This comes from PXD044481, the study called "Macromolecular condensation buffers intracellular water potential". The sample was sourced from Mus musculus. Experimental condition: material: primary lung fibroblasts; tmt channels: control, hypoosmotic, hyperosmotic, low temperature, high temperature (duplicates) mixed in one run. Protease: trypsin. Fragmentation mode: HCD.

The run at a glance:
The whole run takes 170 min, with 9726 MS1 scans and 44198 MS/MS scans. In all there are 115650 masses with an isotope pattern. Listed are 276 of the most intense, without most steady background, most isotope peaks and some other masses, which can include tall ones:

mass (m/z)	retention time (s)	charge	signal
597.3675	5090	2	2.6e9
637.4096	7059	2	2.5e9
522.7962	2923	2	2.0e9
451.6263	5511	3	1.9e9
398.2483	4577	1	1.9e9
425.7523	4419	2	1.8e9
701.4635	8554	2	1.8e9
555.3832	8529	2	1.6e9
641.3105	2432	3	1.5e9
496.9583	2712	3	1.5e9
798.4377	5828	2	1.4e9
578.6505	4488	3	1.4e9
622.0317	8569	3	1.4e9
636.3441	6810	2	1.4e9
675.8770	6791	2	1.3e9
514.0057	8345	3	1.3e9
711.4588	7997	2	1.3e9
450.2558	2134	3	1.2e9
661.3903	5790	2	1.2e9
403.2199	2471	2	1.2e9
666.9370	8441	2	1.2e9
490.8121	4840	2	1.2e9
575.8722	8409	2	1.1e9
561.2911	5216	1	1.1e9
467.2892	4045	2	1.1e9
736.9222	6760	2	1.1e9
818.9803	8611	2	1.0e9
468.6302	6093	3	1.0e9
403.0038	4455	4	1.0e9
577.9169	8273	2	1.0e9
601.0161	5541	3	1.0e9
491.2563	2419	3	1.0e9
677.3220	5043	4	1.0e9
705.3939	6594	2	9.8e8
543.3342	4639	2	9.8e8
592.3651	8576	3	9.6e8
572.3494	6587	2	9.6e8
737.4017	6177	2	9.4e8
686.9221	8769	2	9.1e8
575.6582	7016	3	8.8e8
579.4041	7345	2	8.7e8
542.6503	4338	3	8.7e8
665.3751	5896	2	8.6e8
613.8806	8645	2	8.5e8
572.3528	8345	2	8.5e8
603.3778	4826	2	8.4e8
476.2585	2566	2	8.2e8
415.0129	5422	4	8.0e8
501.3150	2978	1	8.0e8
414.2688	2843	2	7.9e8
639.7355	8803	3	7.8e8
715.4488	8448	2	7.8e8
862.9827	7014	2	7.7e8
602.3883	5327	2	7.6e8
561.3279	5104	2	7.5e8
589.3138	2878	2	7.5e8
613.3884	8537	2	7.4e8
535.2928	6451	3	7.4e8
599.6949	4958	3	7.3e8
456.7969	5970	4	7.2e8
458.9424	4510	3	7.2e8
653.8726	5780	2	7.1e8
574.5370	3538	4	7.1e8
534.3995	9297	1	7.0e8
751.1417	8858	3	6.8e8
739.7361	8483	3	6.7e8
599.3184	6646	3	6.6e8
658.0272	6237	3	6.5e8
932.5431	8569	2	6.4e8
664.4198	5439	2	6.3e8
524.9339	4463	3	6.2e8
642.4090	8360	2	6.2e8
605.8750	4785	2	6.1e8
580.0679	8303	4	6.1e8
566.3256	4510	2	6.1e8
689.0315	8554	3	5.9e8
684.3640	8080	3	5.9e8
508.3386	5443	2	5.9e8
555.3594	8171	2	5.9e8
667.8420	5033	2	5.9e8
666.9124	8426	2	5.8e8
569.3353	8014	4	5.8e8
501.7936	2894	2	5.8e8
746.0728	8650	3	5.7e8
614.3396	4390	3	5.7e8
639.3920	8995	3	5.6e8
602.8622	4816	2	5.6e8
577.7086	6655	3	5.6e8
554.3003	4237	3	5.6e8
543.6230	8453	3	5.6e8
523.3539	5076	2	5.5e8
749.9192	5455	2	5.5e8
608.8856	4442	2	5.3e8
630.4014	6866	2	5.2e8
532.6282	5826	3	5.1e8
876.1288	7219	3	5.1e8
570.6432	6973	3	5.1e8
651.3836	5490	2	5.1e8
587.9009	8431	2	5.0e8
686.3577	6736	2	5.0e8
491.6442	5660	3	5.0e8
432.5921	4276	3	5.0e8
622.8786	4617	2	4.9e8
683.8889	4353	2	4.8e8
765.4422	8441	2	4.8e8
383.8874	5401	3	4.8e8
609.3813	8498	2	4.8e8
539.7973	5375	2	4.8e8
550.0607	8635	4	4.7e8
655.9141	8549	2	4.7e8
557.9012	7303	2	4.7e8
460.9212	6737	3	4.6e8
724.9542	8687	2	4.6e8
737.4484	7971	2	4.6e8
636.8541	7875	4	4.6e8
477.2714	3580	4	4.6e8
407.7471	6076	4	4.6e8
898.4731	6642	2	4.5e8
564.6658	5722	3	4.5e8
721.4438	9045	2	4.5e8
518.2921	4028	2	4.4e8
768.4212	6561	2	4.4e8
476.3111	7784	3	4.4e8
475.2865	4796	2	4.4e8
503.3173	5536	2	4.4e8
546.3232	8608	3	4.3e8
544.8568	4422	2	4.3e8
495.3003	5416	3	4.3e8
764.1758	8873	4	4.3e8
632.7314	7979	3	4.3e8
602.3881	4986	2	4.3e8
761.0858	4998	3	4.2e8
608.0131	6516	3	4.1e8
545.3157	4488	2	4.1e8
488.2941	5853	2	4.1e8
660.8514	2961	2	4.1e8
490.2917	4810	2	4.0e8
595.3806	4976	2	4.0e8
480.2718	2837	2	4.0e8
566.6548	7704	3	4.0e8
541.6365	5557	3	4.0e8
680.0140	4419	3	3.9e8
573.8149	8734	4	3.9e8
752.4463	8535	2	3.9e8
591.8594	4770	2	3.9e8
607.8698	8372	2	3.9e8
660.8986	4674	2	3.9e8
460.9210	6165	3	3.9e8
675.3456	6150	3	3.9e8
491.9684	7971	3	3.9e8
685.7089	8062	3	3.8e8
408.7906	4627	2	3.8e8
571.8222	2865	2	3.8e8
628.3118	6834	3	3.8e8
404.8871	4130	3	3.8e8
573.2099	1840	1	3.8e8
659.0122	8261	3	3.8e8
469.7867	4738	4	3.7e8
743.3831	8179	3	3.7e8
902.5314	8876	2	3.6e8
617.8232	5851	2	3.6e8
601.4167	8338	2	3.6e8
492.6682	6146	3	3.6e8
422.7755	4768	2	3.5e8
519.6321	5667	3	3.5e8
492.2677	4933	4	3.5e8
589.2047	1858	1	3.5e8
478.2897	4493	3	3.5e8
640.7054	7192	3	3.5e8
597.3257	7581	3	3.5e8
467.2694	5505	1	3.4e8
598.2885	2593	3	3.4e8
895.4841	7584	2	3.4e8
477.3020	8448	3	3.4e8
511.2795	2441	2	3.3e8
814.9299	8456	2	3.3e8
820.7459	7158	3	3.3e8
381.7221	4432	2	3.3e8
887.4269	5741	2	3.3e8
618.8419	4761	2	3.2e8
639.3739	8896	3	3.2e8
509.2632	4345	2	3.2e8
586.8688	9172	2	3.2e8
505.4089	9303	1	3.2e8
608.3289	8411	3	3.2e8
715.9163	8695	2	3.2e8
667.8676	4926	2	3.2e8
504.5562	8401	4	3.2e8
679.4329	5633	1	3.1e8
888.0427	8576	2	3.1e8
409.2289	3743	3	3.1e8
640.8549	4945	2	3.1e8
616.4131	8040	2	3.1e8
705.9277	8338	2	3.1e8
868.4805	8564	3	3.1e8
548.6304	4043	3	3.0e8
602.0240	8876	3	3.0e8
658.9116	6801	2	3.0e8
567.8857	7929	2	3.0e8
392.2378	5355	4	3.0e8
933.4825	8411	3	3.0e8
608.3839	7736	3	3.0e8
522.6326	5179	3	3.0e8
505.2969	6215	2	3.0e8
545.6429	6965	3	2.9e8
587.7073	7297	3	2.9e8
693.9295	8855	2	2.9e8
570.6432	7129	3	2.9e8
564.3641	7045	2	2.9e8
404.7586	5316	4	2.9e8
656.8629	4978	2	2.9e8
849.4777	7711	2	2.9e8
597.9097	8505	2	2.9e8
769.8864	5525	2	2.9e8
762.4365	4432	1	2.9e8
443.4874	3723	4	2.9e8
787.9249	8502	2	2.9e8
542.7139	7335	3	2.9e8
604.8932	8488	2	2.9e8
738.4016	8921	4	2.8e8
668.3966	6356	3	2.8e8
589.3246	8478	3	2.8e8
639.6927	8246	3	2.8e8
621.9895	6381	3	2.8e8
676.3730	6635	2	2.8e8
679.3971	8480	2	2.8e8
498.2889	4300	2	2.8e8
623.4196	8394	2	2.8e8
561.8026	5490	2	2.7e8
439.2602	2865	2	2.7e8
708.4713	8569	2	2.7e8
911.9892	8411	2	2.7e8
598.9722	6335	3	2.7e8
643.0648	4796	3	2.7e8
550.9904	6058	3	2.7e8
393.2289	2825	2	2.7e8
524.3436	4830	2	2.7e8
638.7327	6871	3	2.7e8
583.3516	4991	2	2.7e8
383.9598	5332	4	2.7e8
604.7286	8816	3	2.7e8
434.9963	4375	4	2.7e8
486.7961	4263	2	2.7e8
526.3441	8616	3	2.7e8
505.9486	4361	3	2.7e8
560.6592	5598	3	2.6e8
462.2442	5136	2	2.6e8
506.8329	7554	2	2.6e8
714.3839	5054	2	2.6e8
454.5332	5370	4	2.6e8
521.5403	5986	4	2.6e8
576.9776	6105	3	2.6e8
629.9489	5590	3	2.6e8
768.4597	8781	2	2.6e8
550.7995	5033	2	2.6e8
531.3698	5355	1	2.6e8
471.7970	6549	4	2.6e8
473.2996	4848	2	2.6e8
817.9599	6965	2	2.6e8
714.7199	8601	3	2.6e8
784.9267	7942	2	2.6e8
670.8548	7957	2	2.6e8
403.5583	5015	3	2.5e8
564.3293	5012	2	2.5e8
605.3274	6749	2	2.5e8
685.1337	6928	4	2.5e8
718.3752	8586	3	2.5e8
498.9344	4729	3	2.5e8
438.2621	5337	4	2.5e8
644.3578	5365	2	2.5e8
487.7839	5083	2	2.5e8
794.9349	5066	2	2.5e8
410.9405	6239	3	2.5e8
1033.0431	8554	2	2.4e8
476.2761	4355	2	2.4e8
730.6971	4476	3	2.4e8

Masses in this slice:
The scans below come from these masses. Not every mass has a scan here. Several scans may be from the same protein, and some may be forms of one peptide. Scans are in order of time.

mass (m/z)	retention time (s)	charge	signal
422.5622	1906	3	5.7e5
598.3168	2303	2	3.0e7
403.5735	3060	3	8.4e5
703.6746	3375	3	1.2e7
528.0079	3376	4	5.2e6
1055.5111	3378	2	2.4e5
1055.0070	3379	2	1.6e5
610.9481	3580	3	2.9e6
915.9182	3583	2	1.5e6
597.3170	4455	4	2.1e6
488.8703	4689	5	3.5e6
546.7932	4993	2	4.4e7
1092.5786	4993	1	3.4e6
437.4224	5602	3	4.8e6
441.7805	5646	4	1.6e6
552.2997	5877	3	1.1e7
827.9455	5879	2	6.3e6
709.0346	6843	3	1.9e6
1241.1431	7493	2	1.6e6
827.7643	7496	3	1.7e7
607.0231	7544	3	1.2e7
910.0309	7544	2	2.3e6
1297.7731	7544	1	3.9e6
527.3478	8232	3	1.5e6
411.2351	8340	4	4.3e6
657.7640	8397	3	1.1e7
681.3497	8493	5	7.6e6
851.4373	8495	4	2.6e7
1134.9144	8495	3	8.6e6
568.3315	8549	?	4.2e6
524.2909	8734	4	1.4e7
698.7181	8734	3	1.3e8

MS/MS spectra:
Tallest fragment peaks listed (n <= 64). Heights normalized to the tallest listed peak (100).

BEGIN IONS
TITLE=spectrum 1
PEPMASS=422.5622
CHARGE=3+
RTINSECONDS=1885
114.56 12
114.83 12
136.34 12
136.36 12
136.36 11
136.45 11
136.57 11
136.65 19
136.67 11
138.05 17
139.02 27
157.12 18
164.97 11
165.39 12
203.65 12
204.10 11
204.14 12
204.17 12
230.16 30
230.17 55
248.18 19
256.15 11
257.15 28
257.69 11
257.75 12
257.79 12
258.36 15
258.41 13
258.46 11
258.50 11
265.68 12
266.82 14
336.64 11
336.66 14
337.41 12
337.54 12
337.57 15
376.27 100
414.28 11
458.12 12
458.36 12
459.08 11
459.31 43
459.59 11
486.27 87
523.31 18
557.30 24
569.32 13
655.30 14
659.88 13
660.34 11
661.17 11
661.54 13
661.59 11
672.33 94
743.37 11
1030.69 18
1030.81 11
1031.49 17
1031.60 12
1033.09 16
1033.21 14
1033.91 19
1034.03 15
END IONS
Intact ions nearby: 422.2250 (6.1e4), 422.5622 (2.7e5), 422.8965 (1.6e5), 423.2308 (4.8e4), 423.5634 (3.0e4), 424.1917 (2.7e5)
Leading candidate: RLTDADAM[Oxidation]K[TMT6plex], probability 0.99
Annotation:
230.17	tag ion
376.27	y_1
459.31	y_2-CH4SO
486.27	b_4
523.31	y_2
557.30	b_5
655.30	b_6-NH3
672.33	b_6
743.37	b_7

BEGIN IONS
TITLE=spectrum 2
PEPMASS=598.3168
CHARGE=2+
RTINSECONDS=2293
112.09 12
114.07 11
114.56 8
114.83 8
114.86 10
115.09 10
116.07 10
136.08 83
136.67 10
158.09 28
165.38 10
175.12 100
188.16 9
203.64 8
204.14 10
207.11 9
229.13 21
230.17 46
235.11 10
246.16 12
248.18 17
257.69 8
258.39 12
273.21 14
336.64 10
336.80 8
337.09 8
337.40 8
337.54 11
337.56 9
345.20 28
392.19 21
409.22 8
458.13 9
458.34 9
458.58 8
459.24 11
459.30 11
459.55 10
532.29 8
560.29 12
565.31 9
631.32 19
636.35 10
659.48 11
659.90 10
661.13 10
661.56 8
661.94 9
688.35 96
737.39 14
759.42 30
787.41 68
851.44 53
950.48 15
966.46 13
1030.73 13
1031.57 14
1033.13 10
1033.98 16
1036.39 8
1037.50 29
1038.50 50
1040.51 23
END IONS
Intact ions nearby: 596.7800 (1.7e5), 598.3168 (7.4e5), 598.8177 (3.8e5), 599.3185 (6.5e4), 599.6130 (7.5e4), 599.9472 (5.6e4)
Leading candidate: [TMT6plex]-DNTAGVYAR, probability 0.99
Annotation:
112.09	imm. R-NH3
136.08	imm. Y
158.09	y_1-NH3
175.12	y_1
207.11	YA-CO internal
229.13	y_2-NH3
230.17	tag ion
235.11	YA internal
246.16	y_2
345.20	b_1
392.19	y_3-NH3
409.22	y_3
459.24	b_2
532.29	a_3
560.29	b_3
565.31	y_5
631.32	b_4
636.35	y_6
688.35	b_5
737.39	y_7
759.42	a_6
787.41	b_6
851.44	y_8
950.48	b_7

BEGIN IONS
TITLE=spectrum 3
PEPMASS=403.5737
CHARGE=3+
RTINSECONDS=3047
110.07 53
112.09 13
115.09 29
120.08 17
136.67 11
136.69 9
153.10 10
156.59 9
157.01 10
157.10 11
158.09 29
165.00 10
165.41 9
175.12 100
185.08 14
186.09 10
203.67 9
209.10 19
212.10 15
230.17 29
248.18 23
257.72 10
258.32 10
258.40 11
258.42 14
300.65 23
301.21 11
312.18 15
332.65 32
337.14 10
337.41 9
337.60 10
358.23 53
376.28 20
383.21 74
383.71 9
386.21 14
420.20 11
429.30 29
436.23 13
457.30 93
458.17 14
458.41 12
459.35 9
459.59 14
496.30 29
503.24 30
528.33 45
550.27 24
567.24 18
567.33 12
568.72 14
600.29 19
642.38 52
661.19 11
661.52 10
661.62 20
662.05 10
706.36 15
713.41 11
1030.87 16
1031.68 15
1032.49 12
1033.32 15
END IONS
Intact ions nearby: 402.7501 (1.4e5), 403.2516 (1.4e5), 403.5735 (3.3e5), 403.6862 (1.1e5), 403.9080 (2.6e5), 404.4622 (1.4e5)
Leading candidate: [TMT6plex]-AGVANALAHR, probability 0.99
Annotation:
110.07	imm. H
112.09	imm. R-NH3
156.59	y_2(2+)
157.10	GV internal
158.09	y_1-NH3
175.12	y_1
186.09	AN internal
209.10	AH internal
230.17	tag ion
301.21	b_1
312.18	y_2
358.23	b_2
383.21	y_3
429.30	a_3
457.30	b_3
496.30	y_4
528.33	b_4
567.33	y_5
642.38	b_5
713.41	b_6

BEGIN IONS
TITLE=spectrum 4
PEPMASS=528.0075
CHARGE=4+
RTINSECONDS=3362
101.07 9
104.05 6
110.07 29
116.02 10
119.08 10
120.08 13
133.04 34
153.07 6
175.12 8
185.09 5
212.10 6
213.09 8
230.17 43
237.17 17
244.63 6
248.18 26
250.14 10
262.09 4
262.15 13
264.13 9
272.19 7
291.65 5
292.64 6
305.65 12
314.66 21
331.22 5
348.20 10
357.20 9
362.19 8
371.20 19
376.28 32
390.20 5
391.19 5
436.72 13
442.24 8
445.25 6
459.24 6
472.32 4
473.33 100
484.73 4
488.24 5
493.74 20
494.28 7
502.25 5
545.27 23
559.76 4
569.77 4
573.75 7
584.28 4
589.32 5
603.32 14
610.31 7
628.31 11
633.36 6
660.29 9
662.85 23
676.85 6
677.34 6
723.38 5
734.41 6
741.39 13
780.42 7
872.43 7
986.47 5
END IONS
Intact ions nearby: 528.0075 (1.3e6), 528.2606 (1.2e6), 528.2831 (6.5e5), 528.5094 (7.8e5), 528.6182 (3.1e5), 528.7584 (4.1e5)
Leading candidate: [TMT6plex]-C[Carbamidomethyl]HTIMNC[Carbamidomethyl]TQTC[Carbamidomethyl]PK[TMT6plex], probability 0.99
Annotation:
101.07	imm. Q
104.05	imm. M
110.07	imm. H
133.04	imm. C(cam)
230.17	tag ion
237.17	y_2(2+)
262.09	C[Carbamidomethyl]T internal
264.13	b_2(2+)
305.65	b_3-H2O(2+)
314.66	b_3(2+)
362.19	b_4-H2O(2+)
371.20	b_4(2+)
376.28	y_1
390.20	b_1
436.72	b_5(2+)
473.33	y_2
484.73	b_6-H2O(2+)
493.74	b_6(2+)
573.75	b_7(2+)
628.31	b_3
633.36	y_3
723.38	b_4-H2O
734.41	y_4
741.39	b_4
872.43	b_5
986.47	b_6

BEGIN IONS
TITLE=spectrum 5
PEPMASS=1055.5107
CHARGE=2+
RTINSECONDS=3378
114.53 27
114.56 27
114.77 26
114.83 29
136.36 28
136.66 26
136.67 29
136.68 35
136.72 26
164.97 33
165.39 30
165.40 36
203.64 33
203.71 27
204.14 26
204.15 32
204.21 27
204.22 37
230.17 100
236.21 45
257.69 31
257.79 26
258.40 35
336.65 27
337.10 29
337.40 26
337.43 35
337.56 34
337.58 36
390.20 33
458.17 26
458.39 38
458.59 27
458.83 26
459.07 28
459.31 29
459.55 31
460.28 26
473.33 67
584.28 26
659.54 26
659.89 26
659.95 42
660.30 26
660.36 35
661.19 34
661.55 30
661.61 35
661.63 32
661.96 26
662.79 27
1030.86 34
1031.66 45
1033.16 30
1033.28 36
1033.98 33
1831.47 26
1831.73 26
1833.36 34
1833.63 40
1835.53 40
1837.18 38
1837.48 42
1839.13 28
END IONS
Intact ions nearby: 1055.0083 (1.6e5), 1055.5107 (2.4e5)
Leading candidate: [TMT6plex]-C[Carbamidomethyl]HTIMNC[Carbamidomethyl]TQTC[Carbamidomethyl]PK[TMT6plex] as its M+1 isotope, probability 0.25 / something unlisted, probability 0.75
Annotation:
230.17	tag ion
390.20	b_1
473.33	y_2

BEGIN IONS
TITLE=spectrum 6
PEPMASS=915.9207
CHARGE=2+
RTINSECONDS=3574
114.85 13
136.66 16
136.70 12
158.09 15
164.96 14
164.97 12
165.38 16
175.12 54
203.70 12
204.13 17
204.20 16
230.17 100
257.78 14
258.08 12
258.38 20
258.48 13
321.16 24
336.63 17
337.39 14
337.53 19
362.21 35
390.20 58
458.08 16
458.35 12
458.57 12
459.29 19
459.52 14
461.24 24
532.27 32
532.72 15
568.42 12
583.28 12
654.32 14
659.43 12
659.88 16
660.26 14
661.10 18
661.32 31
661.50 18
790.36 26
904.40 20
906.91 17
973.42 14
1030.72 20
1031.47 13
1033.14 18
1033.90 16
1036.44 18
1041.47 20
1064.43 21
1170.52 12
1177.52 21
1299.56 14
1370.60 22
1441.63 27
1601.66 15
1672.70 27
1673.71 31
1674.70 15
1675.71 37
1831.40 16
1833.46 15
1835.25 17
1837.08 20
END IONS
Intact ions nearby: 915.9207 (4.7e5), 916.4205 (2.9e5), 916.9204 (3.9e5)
Leading candidate: [TMT6plex]-C[Carbamidomethyl]AAEENC[Carbamidomethyl]LASSAYR, probability 0.99
Annotation:
158.09	y_1-NH3
175.12	y_1
230.17	tag ion
321.16	y_2-NH3
362.21	a_1
390.20	b_1
461.24	b_2
532.27	b_3
583.28	y_5
654.32	y_6
661.32	b_4
790.36	b_5
904.40	b_6
906.91	prec-H2O(2+)
1036.44	a_7
1041.47	y_9
1064.43	b_7
1170.52	y_10
1177.52	b_8
1299.56	y_11
1370.60	y_12
1441.63	y_13

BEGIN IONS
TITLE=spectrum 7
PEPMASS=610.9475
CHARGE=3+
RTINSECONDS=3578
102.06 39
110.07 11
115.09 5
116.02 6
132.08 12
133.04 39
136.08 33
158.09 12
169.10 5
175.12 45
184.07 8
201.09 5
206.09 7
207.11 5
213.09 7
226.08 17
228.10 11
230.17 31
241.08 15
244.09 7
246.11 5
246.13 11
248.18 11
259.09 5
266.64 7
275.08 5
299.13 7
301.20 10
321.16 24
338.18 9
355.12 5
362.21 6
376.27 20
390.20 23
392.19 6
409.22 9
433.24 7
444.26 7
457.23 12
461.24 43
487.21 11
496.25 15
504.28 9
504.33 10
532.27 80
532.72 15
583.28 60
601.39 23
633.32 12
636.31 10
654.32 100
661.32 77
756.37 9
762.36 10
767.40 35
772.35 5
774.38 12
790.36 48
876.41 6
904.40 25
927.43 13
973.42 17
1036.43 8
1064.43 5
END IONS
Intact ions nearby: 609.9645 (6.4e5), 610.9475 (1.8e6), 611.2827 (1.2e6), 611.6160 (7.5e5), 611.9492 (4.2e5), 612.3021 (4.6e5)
Same neutral mass as scan 6, at another charge and at about the same time. Recurring here: that scan's b_3, b_4, b_5, b_6, b_7, y_1, y_5 and y_6.
Leading candidate: [TMT6plex]-C[Carbamidomethyl]AAEENC[Carbamidomethyl]LASSAYR, probability 0.99
Annotation:
102.06	imm. E
133.04	imm. C(cam)
136.08	imm. Y
158.09	y_1-NH3
175.12	y_1
201.09	AE internal
226.08	EN-H2O internal
228.10	ASS-H2O internal
230.17	tag ion
241.08	EE-H2O internal
244.09	EN internal
246.11	ASS internal
259.09	EE internal
275.08	NC[Carbamidomethyl] internal
321.16	y_2-NH3
338.18	y_2
362.21	a_1
390.20	b_1
392.19	y_3-NH3
409.22	y_3
433.24	a_2
461.24	b_2
496.25	y_4
504.28	a_3
532.27	b_3
583.28	y_5
633.32	a_4
636.31	y_6-H2O
654.32	y_6
661.32	b_4
762.36	a_5
767.40	y_7
772.35	b_5-H2O
790.36	b_5
876.41	a_6
904.40	b_6
927.43	y_8
1036.43	a_7
1064.43	b_7

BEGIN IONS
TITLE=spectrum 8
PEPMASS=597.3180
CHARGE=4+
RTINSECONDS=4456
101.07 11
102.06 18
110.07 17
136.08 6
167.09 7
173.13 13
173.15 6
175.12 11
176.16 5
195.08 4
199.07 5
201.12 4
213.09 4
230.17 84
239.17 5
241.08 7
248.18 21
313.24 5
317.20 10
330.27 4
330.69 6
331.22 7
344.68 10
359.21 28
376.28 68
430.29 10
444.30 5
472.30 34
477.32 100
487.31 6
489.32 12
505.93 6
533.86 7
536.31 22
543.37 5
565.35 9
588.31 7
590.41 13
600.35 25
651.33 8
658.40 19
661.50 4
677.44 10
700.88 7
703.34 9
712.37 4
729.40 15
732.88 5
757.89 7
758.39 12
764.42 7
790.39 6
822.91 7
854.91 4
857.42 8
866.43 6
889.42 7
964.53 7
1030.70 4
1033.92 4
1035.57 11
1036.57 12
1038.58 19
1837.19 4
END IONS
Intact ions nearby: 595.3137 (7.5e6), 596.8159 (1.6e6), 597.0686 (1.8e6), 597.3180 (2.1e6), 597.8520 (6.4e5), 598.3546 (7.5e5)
Leading candidate: [TMT6plex]-ELQEM[Oxidation]DK[TMT6plex]DDESLTK[TMT6plex] as its M+2 isotope, probability 0.99
Annotation:
101.07	imm. Q
102.06	imm. E
230.17	tag ion
239.17	y_2(2+)
331.22	a_1
359.21	b_1
376.28	y_1
444.30	a_2
472.30	b_2
477.32	y_2
590.41	y_3
600.35	b_3
677.44	y_4
703.34	DK[TMT6plex]DD internal
712.37	b_4-NH3
729.40	b_4

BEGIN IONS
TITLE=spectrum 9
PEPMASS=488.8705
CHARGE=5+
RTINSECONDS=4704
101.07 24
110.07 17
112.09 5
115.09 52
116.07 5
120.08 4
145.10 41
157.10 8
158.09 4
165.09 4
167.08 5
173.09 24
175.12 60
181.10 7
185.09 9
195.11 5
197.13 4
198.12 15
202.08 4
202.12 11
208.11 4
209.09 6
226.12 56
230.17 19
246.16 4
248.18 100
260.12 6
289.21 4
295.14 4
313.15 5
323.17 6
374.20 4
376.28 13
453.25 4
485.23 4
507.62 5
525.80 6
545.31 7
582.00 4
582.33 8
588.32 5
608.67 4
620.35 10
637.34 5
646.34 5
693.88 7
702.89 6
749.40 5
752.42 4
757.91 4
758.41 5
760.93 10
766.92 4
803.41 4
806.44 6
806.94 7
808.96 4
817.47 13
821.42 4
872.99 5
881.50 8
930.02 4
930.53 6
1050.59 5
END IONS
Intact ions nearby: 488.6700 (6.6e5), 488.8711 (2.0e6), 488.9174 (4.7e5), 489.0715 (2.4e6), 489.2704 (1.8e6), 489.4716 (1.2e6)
Leading candidate: [TMT6plex]-TASPQPPQLSNLRPPSHIDR, probability 0.90
Annotation:
101.07	imm. Q
110.07	imm. H
112.09	imm. R-NH3
158.09	y_1-NH3
175.12	y_1
202.12	y_3(2+)
230.17	tag ion
295.14	SPQ-H2O internal
313.15	SPQ internal
323.17	PQP internal
637.34	y_11-H2O(2+)
646.34	y_11(2+)
693.88	y_12-H2O(2+)
702.89	y_12(2+)
757.91	y_13-H2O(2+)
758.41	y_13-NH3(2+)
766.92	y_13(2+)
803.41	y_7-H2O
806.44	y_14-H2O(2+)
806.94	y_14-H2O(2+)+i
821.42	y_7

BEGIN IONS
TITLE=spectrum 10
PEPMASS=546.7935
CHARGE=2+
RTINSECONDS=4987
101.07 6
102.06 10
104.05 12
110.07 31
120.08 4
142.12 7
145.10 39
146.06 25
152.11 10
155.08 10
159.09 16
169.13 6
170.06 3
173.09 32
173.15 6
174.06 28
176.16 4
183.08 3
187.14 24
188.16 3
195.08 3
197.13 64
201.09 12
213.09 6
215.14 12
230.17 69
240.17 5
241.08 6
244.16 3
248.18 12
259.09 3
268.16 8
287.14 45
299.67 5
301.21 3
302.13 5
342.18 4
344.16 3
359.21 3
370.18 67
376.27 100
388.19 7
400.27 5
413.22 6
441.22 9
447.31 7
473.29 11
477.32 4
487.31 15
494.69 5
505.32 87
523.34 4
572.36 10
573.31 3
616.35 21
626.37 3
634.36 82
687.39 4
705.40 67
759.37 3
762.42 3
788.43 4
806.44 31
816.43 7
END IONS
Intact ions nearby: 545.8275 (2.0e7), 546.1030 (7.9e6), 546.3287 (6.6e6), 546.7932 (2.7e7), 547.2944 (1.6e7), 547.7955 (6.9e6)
Leading candidate: [Acetyl]-MLTAEEK[TMT6plex], probability 0.99
Annotation:
102.06	imm. E
104.05	imm. M
145.10	TA-CO internal
146.06	a_1
155.08	TA-H2O internal
173.09	TA internal
174.06	b_1
183.08	AE-H2O internal
187.14	LT-CO internal
197.13	LT-H2O internal
201.09	AE internal
215.14	LT internal
230.17	tag ion
241.08	EE-H2O internal
259.09	EE internal
287.14	b_2
302.13	TAE internal
370.18	b_3-H2O
376.27	y_1
388.19	b_3
441.22	b_4-H2O
487.31	y_2-H2O
505.32	y_2
616.35	y_3-H2O
634.36	y_3
687.39	y_4-H2O
705.40	y_4
788.43	y_5-H2O
806.44	y_5

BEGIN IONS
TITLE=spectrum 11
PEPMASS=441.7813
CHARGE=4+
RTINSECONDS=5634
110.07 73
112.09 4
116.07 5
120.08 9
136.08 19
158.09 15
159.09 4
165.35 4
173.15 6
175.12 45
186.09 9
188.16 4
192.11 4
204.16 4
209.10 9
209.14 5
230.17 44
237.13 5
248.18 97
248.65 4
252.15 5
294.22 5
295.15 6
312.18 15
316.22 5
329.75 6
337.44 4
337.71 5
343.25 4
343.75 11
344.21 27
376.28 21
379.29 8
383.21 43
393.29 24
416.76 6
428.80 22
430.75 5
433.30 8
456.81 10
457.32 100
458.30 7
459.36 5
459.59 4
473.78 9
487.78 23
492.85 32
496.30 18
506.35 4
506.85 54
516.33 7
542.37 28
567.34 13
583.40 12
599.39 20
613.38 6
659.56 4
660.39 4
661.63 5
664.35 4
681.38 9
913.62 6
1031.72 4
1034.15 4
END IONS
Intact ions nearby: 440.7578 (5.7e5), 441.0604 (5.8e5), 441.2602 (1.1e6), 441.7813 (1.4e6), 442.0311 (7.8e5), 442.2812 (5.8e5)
Against scan 3, the neutral mass is about 555.40 Da heavier. Shared peaks include that scan's y_1, y_2, y_3, y_4 and y_5. Shifted by that mass: scan 3's b_2 to 913.62 (b_5 here).
Leading candidate: [TMT6plex]-K[TMT6plex]VVAGVANALAHR, probability 0.99
Annotation:
110.07	imm. H
112.09	imm. R-NH3
158.09	y_1-NH3
175.12	y_1
186.09	AN internal
192.11	y_3(2+)
209.10	AH internal
230.17	tag ion
248.65	y_4(2+)
294.22	b_1(2+)
295.15	y_2-NH3
312.18	y_2
343.75	b_2(2+)
383.21	y_3
393.29	b_3(2+)
428.80	b_4(2+)
457.32	b_5(2+)
496.30	y_4
506.85	b_6(2+)
542.37	b_7(2+)
567.34	y_5
599.39	b_8(2+)
664.35	y_6-NH3
681.38	y_6
913.62	b_5

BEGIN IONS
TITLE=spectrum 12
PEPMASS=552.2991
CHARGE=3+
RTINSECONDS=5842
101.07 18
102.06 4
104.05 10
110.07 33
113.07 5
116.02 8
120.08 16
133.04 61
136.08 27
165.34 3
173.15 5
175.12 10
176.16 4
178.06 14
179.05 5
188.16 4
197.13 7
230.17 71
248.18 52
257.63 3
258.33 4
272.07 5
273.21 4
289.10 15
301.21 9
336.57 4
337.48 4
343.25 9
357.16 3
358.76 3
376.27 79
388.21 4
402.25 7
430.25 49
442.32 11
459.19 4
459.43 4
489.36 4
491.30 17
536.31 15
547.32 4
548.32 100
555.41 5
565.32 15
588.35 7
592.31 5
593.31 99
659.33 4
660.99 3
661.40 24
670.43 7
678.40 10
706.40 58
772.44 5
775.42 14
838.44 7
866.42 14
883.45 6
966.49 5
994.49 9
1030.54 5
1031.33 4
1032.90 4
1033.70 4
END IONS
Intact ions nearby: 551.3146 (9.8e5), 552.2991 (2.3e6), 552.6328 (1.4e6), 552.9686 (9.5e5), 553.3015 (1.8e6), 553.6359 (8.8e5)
Leading candidate: [TMT6plex]-AEYLC[Carbamidomethyl]QIGDK[TMT6plex], probability 0.99
Annotation:
101.07	imm. Q
102.06	imm. E
133.04	imm. C(cam)
136.08	imm. Y
230.17	tag ion
273.21	a_1
289.10	C[Carbamidomethyl]Q internal
301.21	b_1
376.27	y_1
402.25	a_2
430.25	b_2
491.30	y_2
548.32	y_3
565.32	a_3
593.31	b_3
661.40	y_4
678.40	a_4
706.40	b_4
772.44	y_5-NH3
838.44	a_5
866.42	b_5
966.49	a_6
994.49	b_6

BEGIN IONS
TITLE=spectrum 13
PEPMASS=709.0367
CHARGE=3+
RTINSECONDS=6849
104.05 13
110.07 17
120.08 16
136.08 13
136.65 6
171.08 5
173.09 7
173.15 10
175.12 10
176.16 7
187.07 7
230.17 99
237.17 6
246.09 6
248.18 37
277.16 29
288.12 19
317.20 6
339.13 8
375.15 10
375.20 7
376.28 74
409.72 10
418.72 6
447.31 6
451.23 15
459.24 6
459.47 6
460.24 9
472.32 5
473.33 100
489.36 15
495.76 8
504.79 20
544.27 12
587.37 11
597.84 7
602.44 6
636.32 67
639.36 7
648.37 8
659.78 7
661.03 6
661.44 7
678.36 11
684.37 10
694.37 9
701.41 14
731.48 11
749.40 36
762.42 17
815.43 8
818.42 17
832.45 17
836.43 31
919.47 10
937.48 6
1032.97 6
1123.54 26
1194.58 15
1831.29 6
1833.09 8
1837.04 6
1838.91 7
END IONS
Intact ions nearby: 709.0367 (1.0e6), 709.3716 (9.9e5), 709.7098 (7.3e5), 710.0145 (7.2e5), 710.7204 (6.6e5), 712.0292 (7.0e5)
Leading candidate: [TMT6plex]-SFGDLSTADAVMNNPK[TMT6plex], probability 0.99
Annotation:
104.05	imm. M
120.08	imm. F
173.09	TA internal
187.07	AD internal
230.17	tag ion
237.17	y_2(2+)
246.09	MN internal
288.12	TAD internal
317.20	b_1
375.15	STAD internal
376.28	y_1
473.33	y_2
587.37	y_3
636.32	b_4
701.41	y_4
749.40	b_5
815.43	y_5-NH3
818.42	b_6-H2O
832.45	y_5
836.43	b_6
919.47	b_7-H2O
937.48	b_7
1123.54	b_9
1194.58	b_10

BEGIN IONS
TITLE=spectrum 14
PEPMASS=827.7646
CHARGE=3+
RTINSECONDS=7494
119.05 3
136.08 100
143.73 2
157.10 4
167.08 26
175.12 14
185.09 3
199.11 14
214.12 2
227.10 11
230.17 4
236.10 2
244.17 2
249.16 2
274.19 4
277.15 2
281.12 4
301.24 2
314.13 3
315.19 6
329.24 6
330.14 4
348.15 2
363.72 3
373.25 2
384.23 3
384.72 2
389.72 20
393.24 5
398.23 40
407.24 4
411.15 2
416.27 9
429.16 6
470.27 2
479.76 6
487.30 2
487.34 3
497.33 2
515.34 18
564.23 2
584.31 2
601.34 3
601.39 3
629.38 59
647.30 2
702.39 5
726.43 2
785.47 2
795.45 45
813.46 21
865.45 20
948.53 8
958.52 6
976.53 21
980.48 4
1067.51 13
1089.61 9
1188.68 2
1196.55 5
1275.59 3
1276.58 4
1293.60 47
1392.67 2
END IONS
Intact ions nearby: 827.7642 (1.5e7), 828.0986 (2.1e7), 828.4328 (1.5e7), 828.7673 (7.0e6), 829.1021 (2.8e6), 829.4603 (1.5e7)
Leading candidate: [TMT6plex]-VSVNPSYLVPESDYTNNVVR, probability 0.99
Annotation:
136.08	imm. Y
157.10	PS-CO internal
167.08	PS-H2O internal
175.12	y_1
185.09	PS internal
199.11	PE-CO internal
214.12	VN internal
227.10	PE internal
230.17	tag ion
249.16	YL-CO internal
274.19	y_2
277.15	YL internal
301.24	a_1
314.13	PES internal
329.24	b_1
330.14	PSY-H2O internal
348.15	PSY internal
373.25	y_3
416.27	b_2
429.16	PESD internal
470.27	y_4-NH3
487.30	y_4
487.34	a_3
497.33	b_3-H2O
515.34	b_3
584.31	y_5-NH3
601.34	y_5
601.39	a_4
629.38	b_4
647.30	y_11(2+)
702.39	y_6
726.43	b_5
785.47	a_6
795.45	b_6-H2O
813.46	b_6
865.45	y_7
948.53	a_7
958.52	b_7-H2O
976.53	b_7
980.48	y_8
1067.51	y_9
1089.61	b_8
1188.68	b_9
1196.55	y_10
1275.59	y_11-H2O
1276.58	y_11-NH3
1293.60	y_11
1392.67	y_12

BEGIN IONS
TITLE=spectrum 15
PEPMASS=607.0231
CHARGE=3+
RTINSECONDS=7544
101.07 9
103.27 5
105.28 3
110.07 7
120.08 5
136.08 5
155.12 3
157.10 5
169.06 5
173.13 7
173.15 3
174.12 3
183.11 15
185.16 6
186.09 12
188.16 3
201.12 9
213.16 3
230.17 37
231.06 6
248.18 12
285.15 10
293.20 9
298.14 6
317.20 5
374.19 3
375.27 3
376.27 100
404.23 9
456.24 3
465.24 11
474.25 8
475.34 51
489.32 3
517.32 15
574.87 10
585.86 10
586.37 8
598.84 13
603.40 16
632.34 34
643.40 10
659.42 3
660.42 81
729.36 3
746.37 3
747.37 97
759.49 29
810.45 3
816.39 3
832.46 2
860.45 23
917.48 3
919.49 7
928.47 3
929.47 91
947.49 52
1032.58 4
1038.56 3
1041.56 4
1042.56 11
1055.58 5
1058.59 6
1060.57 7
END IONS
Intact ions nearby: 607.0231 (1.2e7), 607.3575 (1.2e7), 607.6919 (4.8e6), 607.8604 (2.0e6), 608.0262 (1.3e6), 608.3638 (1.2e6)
Leading candidate: [TMT6plex]-SSLDDLSIVGQVK[TMT6plex], probability 0.99
Annotation:
101.07	imm. Q
157.10	VG internal
173.13	SL-CO internal
183.11	SL-H2O internal
185.16	IV-CO internal
186.09	GQ internal
201.12	SL internal
213.16	IV internal
230.17	tag ion
231.06	DD internal
285.15	VGQ internal
317.20	b_1
376.27	y_1
404.23	b_2
475.34	y_2
489.32	a_3
517.32	b_3
586.37	y_3-NH3
603.40	y_3
632.34	b_4
643.40	y_4-NH3
660.42	y_4
729.36	b_5-H2O
747.37	b_5
759.49	y_5
832.46	a_6
860.45	b_6
919.49	a_7
929.47	b_7-H2O
947.49	b_7
1032.58	a_8
1042.56	b_8-H2O
1060.57	b_8

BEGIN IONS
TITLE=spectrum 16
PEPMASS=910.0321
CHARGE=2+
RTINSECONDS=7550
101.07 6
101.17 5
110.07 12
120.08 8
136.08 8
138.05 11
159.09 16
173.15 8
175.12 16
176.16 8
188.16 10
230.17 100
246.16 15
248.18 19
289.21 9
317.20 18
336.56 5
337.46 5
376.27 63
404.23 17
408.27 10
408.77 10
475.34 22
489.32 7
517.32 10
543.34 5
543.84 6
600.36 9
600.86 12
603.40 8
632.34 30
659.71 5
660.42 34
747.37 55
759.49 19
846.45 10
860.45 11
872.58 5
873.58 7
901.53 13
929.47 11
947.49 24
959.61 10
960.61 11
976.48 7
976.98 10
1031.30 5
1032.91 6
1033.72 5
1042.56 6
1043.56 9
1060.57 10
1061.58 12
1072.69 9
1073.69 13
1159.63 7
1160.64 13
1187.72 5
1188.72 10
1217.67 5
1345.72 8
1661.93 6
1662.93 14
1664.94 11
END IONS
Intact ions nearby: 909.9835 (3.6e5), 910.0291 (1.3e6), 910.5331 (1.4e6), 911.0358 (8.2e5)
The same neutral mass as scan 15, in a different charge state and at about the same time. The peaks in common include scan 15's b_6, b_7, b_8, y_1, y_2, y_3, y_4 and y_5.
Leading candidate: [TMT6plex]-SSLDDLSIVGQVK[TMT6plex], probability 0.99
Annotation:
101.07	imm. Q
230.17	tag ion
289.21	a_1
317.20	b_1
376.27	y_1
404.23	b_2
475.34	y_2
489.32	a_3
517.32	b_3
603.40	y_3
632.34	b_4
660.42	y_4
747.37	b_5
759.49	y_5
860.45	b_6
872.58	y_6
929.47	b_7-H2O
947.49	b_7
959.61	y_7
960.61	y_7+i
1042.56	b_8-H2O
1060.57	b_8
1061.58	b_8+i
1072.69	y_8
1159.63	b_9
1187.72	y_9

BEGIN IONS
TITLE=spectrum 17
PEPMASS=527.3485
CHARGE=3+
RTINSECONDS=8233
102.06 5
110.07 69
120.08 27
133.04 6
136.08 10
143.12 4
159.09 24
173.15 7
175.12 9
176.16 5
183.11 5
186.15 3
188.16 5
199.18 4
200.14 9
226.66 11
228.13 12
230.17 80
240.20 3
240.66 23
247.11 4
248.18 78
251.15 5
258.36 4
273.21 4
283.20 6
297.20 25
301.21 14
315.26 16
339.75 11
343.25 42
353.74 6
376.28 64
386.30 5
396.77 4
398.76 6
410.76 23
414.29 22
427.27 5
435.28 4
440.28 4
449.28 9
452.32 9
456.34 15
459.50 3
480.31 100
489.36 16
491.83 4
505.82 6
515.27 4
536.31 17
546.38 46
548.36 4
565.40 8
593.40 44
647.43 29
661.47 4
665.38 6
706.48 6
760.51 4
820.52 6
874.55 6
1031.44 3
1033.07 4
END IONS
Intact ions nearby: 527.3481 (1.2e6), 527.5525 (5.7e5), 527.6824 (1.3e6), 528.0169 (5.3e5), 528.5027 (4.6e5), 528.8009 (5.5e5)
Leading candidate: [TMT6plex]-IHLINLTGLK[TMT6plex], probability 0.99
Annotation:
110.07	imm. H
200.14	IN-CO internal
228.13	IN internal
230.17	tag ion
240.66	b_2(2+)
251.15	HL internal
297.20	b_3(2+)
315.26	a_1
343.25	b_1
353.74	b_4(2+)
376.28	y_1
410.76	b_5(2+)
452.32	a_2
480.31	b_2
489.36	y_2
546.38	y_3
565.40	a_3
593.40	b_3
647.43	y_4
706.48	b_4
760.51	y_5
820.52	b_5
874.55	y_6

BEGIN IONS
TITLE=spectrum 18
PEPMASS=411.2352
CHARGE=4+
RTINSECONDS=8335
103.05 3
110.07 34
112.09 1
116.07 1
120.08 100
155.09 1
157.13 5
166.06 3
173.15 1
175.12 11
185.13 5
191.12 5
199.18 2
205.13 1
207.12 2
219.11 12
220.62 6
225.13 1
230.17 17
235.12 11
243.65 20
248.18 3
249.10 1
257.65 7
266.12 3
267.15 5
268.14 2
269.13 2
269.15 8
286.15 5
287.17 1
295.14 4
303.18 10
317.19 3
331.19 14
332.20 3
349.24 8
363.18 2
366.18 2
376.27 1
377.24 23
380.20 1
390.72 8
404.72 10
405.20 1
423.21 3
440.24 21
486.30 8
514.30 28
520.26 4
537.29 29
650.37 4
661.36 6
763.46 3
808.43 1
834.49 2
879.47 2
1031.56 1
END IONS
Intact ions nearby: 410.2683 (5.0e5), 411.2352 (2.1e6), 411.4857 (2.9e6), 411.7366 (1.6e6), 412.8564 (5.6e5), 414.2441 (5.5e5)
Leading candidate: [TMT6plex]-FHFFALLPHQR, probability 0.99
Annotation:
110.07	imm. H
112.09	imm. R-NH3
120.08	imm. F
157.13	AL-CO internal
175.12	y_1
185.13	AL internal
191.12	FA-CO internal
207.12	PH-CO internal
219.11	FA internal
220.62	y_3(2+)
230.17	tag ion
235.12	PH internal
257.65	b_2(2+)
266.12	HQ internal
267.15	FF-CO internal
269.15	y_4(2+)
286.15	y_2-NH3
295.14	FF internal
303.18	y_2
331.19	b_3(2+)
332.20	FAL internal
349.24	a_1
363.18	PHQ internal
366.18	FFA internal
377.24	b_1
404.72	b_4(2+)
423.21	y_3-NH3
440.24	y_3
486.30	a_2
514.30	b_2
520.26	y_4-NH3
537.29	y_4
650.37	y_5
661.36	b_3
763.46	y_6
808.43	b_4
834.49	y_7
879.47	b_5

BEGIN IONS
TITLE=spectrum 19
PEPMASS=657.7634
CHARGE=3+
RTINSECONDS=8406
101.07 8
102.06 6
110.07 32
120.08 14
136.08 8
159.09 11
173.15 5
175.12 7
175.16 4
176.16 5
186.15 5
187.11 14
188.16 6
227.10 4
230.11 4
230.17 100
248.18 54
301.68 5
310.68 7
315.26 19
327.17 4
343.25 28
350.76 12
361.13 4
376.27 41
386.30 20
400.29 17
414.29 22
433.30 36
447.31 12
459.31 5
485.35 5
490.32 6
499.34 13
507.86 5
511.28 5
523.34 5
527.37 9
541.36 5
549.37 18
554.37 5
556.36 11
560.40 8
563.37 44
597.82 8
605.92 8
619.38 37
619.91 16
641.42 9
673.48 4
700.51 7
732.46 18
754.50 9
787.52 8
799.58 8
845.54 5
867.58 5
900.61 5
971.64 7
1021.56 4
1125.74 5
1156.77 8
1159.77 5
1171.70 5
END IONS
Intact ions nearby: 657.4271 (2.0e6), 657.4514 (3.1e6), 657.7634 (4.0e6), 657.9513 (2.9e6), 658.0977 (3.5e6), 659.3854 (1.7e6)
Leading candidate: [TMT6plex]-IK[TMT6plex]VPTQIIWGK[TMT6plex] as its M+1 isotope, probability 0.99
Annotation:
101.07	imm. Q
159.09	imm. W
230.17	tag ion
301.68	y_3-NH3(2+)
315.26	a_1
327.17	PTQ internal
343.25	b_1
350.76	b_2(2+)
376.27	y_1
400.29	b_3(2+)
433.30	y_2
499.34	b_5(2+)
554.37	b_6-H2O(2+)
563.37	b_6(2+)
619.38	y_3
619.91	b_7(2+)
700.51	b_2
732.46	y_4
799.58	b_3
845.54	y_5
1125.74	b_6
1171.70	y_8

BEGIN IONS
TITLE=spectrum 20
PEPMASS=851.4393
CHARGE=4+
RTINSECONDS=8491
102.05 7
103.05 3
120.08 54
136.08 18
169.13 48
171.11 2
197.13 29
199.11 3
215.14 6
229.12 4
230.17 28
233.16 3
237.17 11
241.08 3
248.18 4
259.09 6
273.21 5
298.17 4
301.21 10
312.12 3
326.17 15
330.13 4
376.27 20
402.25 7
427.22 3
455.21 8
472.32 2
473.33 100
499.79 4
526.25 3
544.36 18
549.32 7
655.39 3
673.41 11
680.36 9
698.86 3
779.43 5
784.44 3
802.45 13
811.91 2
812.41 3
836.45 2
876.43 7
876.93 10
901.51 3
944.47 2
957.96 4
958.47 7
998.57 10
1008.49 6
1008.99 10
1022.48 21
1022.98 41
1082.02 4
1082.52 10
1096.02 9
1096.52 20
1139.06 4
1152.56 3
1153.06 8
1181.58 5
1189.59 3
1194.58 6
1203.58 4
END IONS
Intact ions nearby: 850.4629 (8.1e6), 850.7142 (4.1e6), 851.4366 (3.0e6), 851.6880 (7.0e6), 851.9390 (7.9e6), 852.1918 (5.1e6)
Leading candidate: [TMT6plex]-ATFMVGSYGPRPEEYEFLTPVEEAPK[TMT6plex], probability 0.99
Annotation:
102.05	imm. E
120.08	imm. F
136.08	imm. Y
169.13	PV-CO internal
171.11	TP-CO internal
197.13	PV internal
199.11	TP internal
215.14	LT internal
229.12	VE internal
230.17	tag ion
237.17	y_2(2+)
241.08	EE-H2O internal
259.09	EE internal
273.21	a_1
298.17	TPV internal
301.21	b_1
312.12	EEA-H2O internal
326.17	PVE internal
330.13	EEA internal
376.27	y_1
402.25	b_2
427.22	TPVE internal
455.21	PVEE internal
473.33	y_2
499.79	y_7(2+)
526.25	PVEEA internal
544.36	y_3
549.32	b_3
655.39	y_4-H2O
673.41	y_4
680.36	b_4
698.86	b_11(2+)
779.43	b_5
784.44	y_5-H2O
802.45	y_5
811.91	b_13(2+)
812.41	b_13(2+)+i
836.45	b_6
876.43	b_14(2+)
876.93	b_14(2+)+i
901.51	y_6
957.96	b_15(2+)
958.47	b_15(2+)+i
998.57	y_7
1022.48	b_16(2+)
1022.98	b_16(2+)+i
1096.02	b_17(2+)
1096.52	b_17(2+)+i
1152.56	b_18(2+)
1194.58	b_19-NH3(2+)

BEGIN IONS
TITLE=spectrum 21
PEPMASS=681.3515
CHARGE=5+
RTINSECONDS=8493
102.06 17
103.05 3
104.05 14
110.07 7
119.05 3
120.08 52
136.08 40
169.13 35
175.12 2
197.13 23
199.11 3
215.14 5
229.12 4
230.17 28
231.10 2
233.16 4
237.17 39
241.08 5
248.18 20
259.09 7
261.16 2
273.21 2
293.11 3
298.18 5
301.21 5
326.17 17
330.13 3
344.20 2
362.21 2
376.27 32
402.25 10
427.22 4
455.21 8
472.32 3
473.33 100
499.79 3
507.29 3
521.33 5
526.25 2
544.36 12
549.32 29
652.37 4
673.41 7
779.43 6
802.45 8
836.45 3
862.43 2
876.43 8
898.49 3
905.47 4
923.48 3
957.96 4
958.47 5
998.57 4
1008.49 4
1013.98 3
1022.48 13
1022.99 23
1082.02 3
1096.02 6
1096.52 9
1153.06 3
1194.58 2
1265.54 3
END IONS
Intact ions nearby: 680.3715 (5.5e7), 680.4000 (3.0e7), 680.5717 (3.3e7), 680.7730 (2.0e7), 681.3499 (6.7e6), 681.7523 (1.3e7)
The same neutral mass as scan 20, in a different charge state and at about the same time. Shared peaks include that scan's y_1, y_2, y_2(2+), y_3, y_4, y_5, y_7 and y_7(2+).
Leading candidate: [TMT6plex]-ATFMVGSYGPRPEEYEFLTPVEEAPK[TMT6plex], probability 0.99
Annotation:
102.06	imm. E
104.05	imm. M
120.08	imm. F
136.08	imm. Y
169.13	PV-CO internal
197.13	PV internal
199.11	TP internal
215.14	LT internal
229.12	VE internal
230.17	tag ion
231.10	EE-CO internal
233.16	FL-CO internal
237.17	y_2(2+)
241.08	EE-H2O internal
259.09	EE internal
261.16	FL internal
273.21	a_1
293.11	EY internal
298.18	TPV internal
301.21	b_1
326.17	PVE internal
330.13	EEA internal
344.20	FLT-H2O internal
362.21	FLT internal
376.27	y_1
402.25	b_2
427.22	TPVE internal
455.21	PVEE internal
473.33	y_2
499.79	y_7(2+)
521.33	a_3
526.25	PVEEA internal
544.36	y_3
549.32	b_3
673.41	y_4
779.43	b_5
802.45	y_5
836.45	b_6
876.43	b_14(2+)
905.47	b_7-H2O
923.48	b_7
957.96	b_15(2+)
958.47	b_15(2+)+i
998.57	y_7
1013.98	b_16-NH3(2+)
1022.48	b_16(2+)
1022.99	b_16(2+)+i
1096.02	b_17(2+)
1096.52	b_17(2+)+i
1194.58	b_19-NH3(2+)

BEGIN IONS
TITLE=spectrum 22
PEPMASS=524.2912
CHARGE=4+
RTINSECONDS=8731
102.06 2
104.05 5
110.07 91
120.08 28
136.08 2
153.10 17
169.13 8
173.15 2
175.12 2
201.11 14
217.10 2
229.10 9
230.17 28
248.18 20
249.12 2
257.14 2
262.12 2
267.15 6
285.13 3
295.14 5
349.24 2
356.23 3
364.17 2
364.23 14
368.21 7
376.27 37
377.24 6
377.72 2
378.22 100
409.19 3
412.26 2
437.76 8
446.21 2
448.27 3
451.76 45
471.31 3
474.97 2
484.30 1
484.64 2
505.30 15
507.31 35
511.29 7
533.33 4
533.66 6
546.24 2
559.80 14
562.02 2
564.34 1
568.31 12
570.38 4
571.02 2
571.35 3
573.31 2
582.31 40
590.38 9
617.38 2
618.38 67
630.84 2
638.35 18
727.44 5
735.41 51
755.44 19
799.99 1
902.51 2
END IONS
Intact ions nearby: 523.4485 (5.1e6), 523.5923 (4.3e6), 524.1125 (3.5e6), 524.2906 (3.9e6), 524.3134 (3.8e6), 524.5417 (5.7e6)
Leading candidate: [TMT6plex]-FAGLHFFNPVPMMK[TMT6plex], probability 0.99
Annotation:
104.05	imm. M
110.07	imm. H
120.08	imm. F
201.11	PM-CO internal
229.10	PM internal
230.17	tag ion
257.14	HF-CO internal
262.12	FN internal
267.15	FF-CO internal
285.13	HF internal
295.14	FF internal
349.24	a_1
368.21	y_4(2+)
376.27	y_1
377.24	b_1
378.22	b_5(2+)
409.19	FFN internal
448.27	b_2
451.76	b_6(2+)
505.30	b_3
507.31	y_2
546.24	HFFN internal
573.31	y_13(3+)
582.31	b_8(2+)
590.38	a_4
618.38	b_4
630.84	b_9(2+)
638.35	y_3
727.44	a_5
735.41	y_4
755.44	b_5
902.51	b_6

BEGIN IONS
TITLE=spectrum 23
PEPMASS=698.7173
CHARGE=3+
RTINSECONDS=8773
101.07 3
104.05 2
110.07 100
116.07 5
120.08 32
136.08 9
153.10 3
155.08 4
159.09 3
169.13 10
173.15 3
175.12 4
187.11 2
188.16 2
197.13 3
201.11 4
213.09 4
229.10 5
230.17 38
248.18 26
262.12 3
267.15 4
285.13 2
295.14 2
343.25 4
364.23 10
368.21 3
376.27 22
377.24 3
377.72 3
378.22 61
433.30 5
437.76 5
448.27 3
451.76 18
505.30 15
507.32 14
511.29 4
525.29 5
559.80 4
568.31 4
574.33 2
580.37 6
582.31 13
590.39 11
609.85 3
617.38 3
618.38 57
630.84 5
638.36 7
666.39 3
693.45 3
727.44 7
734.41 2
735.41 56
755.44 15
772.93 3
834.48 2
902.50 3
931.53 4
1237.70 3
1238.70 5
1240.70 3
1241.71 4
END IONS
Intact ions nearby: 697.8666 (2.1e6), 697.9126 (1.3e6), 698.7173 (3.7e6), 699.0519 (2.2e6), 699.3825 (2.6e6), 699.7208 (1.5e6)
Same neutral mass as scan 22, in a different charge state. The peaks in common include that scan's b_6(2+), b_8(2+), b_9(2+), y_1, y_2, y_3, y_4 and y_4(2+).
Leading candidate: [TMT6plex]-FAGLHFFNPVPMMK[TMT6plex], probability 0.99
Annotation:
104.05	imm. M
110.07	imm. H
120.08	imm. F
169.13	PV-CO internal
197.13	PV internal
201.11	PM-CO internal
229.10	PM internal
230.17	tag ion
262.12	FN internal
267.15	FF-CO internal
285.13	HF internal
295.14	FF internal
368.21	y_4(2+)
376.27	y_1
377.24	b_1
378.22	b_5(2+)
448.27	b_2
451.76	b_6(2+)
505.30	b_3
507.32	y_2
525.29	b_7(2+)
582.31	b_8(2+)
590.39	a_4
618.38	b_4
630.84	b_9(2+)
638.36	y_3
727.44	a_5
735.41	y_4
755.44	b_5
834.48	y_5
902.50	b_6
931.53	y_6

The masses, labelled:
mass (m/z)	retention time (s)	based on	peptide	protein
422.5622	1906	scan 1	RLTDADAM[Oxidation]K[TMT6plex]	Atp5f1a
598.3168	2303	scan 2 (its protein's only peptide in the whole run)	[TMT6plex]-DNTAGVYAR	Cdh11 (rests on one peptide)
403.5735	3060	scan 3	[TMT6plex]-AGVANALAHR	HBB of Bos taurus (or a close relative), a contaminant
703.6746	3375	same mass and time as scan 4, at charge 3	[TMT6plex]-C[Carbamidomethyl]HTIMNC[Carbamidomethyl]TQTC[Carbamidomethyl]PK[TMT6plex]	Sdhb
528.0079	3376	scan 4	[TMT6plex]-C[Carbamidomethyl]HTIMNC[Carbamidomethyl]TQTC[Carbamidomethyl]PK[TMT6plex]	Sdhb
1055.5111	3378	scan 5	[TMT6plex]-C[Carbamidomethyl]HTIMNC[Carbamidomethyl]TQTC[Carbamidomethyl]PK[TMT6plex] as its M+1 isotope (only a guess)	Sdhb, if the peptide is right
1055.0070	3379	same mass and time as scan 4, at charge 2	[TMT6plex]-C[Carbamidomethyl]HTIMNC[Carbamidomethyl]TQTC[Carbamidomethyl]PK[TMT6plex]	Sdhb
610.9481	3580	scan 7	[TMT6plex]-C[Carbamidomethyl]AAEENC[Carbamidomethyl]LASSAYR	Lox
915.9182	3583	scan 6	[TMT6plex]-C[Carbamidomethyl]AAEENC[Carbamidomethyl]LASSAYR	Lox
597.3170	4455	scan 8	[TMT6plex]-ELQEM[Oxidation]DK[TMT6plex]DDESLTK[TMT6plex] as its M+2 isotope	Arhgdib
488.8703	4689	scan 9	[TMT6plex]-TASPQPPQLSNLRPPSHIDR	Lox
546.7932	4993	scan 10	[Acetyl]-MLTAEEK[TMT6plex]	HBB of Bos taurus (or a close relative), a contaminant
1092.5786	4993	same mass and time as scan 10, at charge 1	[Acetyl]-MLTAEEK[TMT6plex]	HBB of Bos taurus (or a close relative), a contaminant
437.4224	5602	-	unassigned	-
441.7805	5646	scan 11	[TMT6plex]-K[TMT6plex]VVAGVANALAHR	HBB of Bos taurus (or a close relative), a contaminant
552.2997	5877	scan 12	[TMT6plex]-AEYLC[Carbamidomethyl]QIGDK[TMT6plex]	Psmd6
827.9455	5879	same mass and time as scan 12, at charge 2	[TMT6plex]-AEYLC[Carbamidomethyl]QIGDK[TMT6plex]	Psmd6
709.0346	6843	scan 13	[TMT6plex]-SFGDLSTADAVMNNPK[TMT6plex]	HBB of Bos taurus (or a close relative), a contaminant
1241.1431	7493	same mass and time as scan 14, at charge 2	[TMT6plex]-VSVNPSYLVPESDYTNNVVR	Lox
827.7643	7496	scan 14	[TMT6plex]-VSVNPSYLVPESDYTNNVVR	Lox
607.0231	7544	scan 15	[TMT6plex]-SSLDDLSIVGQVK[TMT6plex]	Abhd6
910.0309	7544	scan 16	[TMT6plex]-SSLDDLSIVGQVK[TMT6plex]	Abhd6
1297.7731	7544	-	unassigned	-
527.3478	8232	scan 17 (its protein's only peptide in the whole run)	[TMT6plex]-IHLINLTGLK[TMT6plex]	Polrmt (rests on one peptide)
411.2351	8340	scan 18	[TMT6plex]-FHFFALLPHQR	Ndufaf7
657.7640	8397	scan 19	[TMT6plex]-IK[TMT6plex]VPTQIIWGK[TMT6plex] as its M+1 isotope	Abhd6
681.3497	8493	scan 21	[TMT6plex]-ATFMVGSYGPRPEEYEFLTPVEEAPK[TMT6plex]	Arhgdib
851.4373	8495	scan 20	[TMT6plex]-ATFMVGSYGPRPEEYEFLTPVEEAPK[TMT6plex]	Arhgdib
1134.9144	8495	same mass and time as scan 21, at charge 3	[TMT6plex]-ATFMVGSYGPRPEEYEFLTPVEEAPK[TMT6plex]	Arhgdib
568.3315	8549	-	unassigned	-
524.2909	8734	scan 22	[TMT6plex]-FAGLHFFNPVPMMK[TMT6plex]	Hadh
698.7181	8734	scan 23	[TMT6plex]-FAGLHFFNPVPMMK[TMT6plex]	Hadh

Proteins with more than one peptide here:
- Scans 3, 10, 11 and 13: 4 peptides of Hemoglobin subunit beta (HBB, P02070, Bos taurus), a common contaminant. These scans cover residues 1-7, 43-58 and 131-143 of its 145 residues.
- Scans 6, 7, 9 and 14: 3 peptides of Protein-lysine 6-oxidase (Lox, P28301). These scans cover residues 140-159, 232-245 and 372-391 of its 411 residues.
- Scans 8, 20 and 21: 2 peptides of Rho GDP-dissociation inhibitor 2 (Arhgdib, Q61599). These scans cover residues 33-46 and 138-163 of its 200 residues.
- Scans 15, 16 and 19: 2 peptides of Monoacylglycerol lipase ABHD6 (Abhd6, Q8R2Y0). These scans cover residues 114-126 and 266-276 of its 336 residues.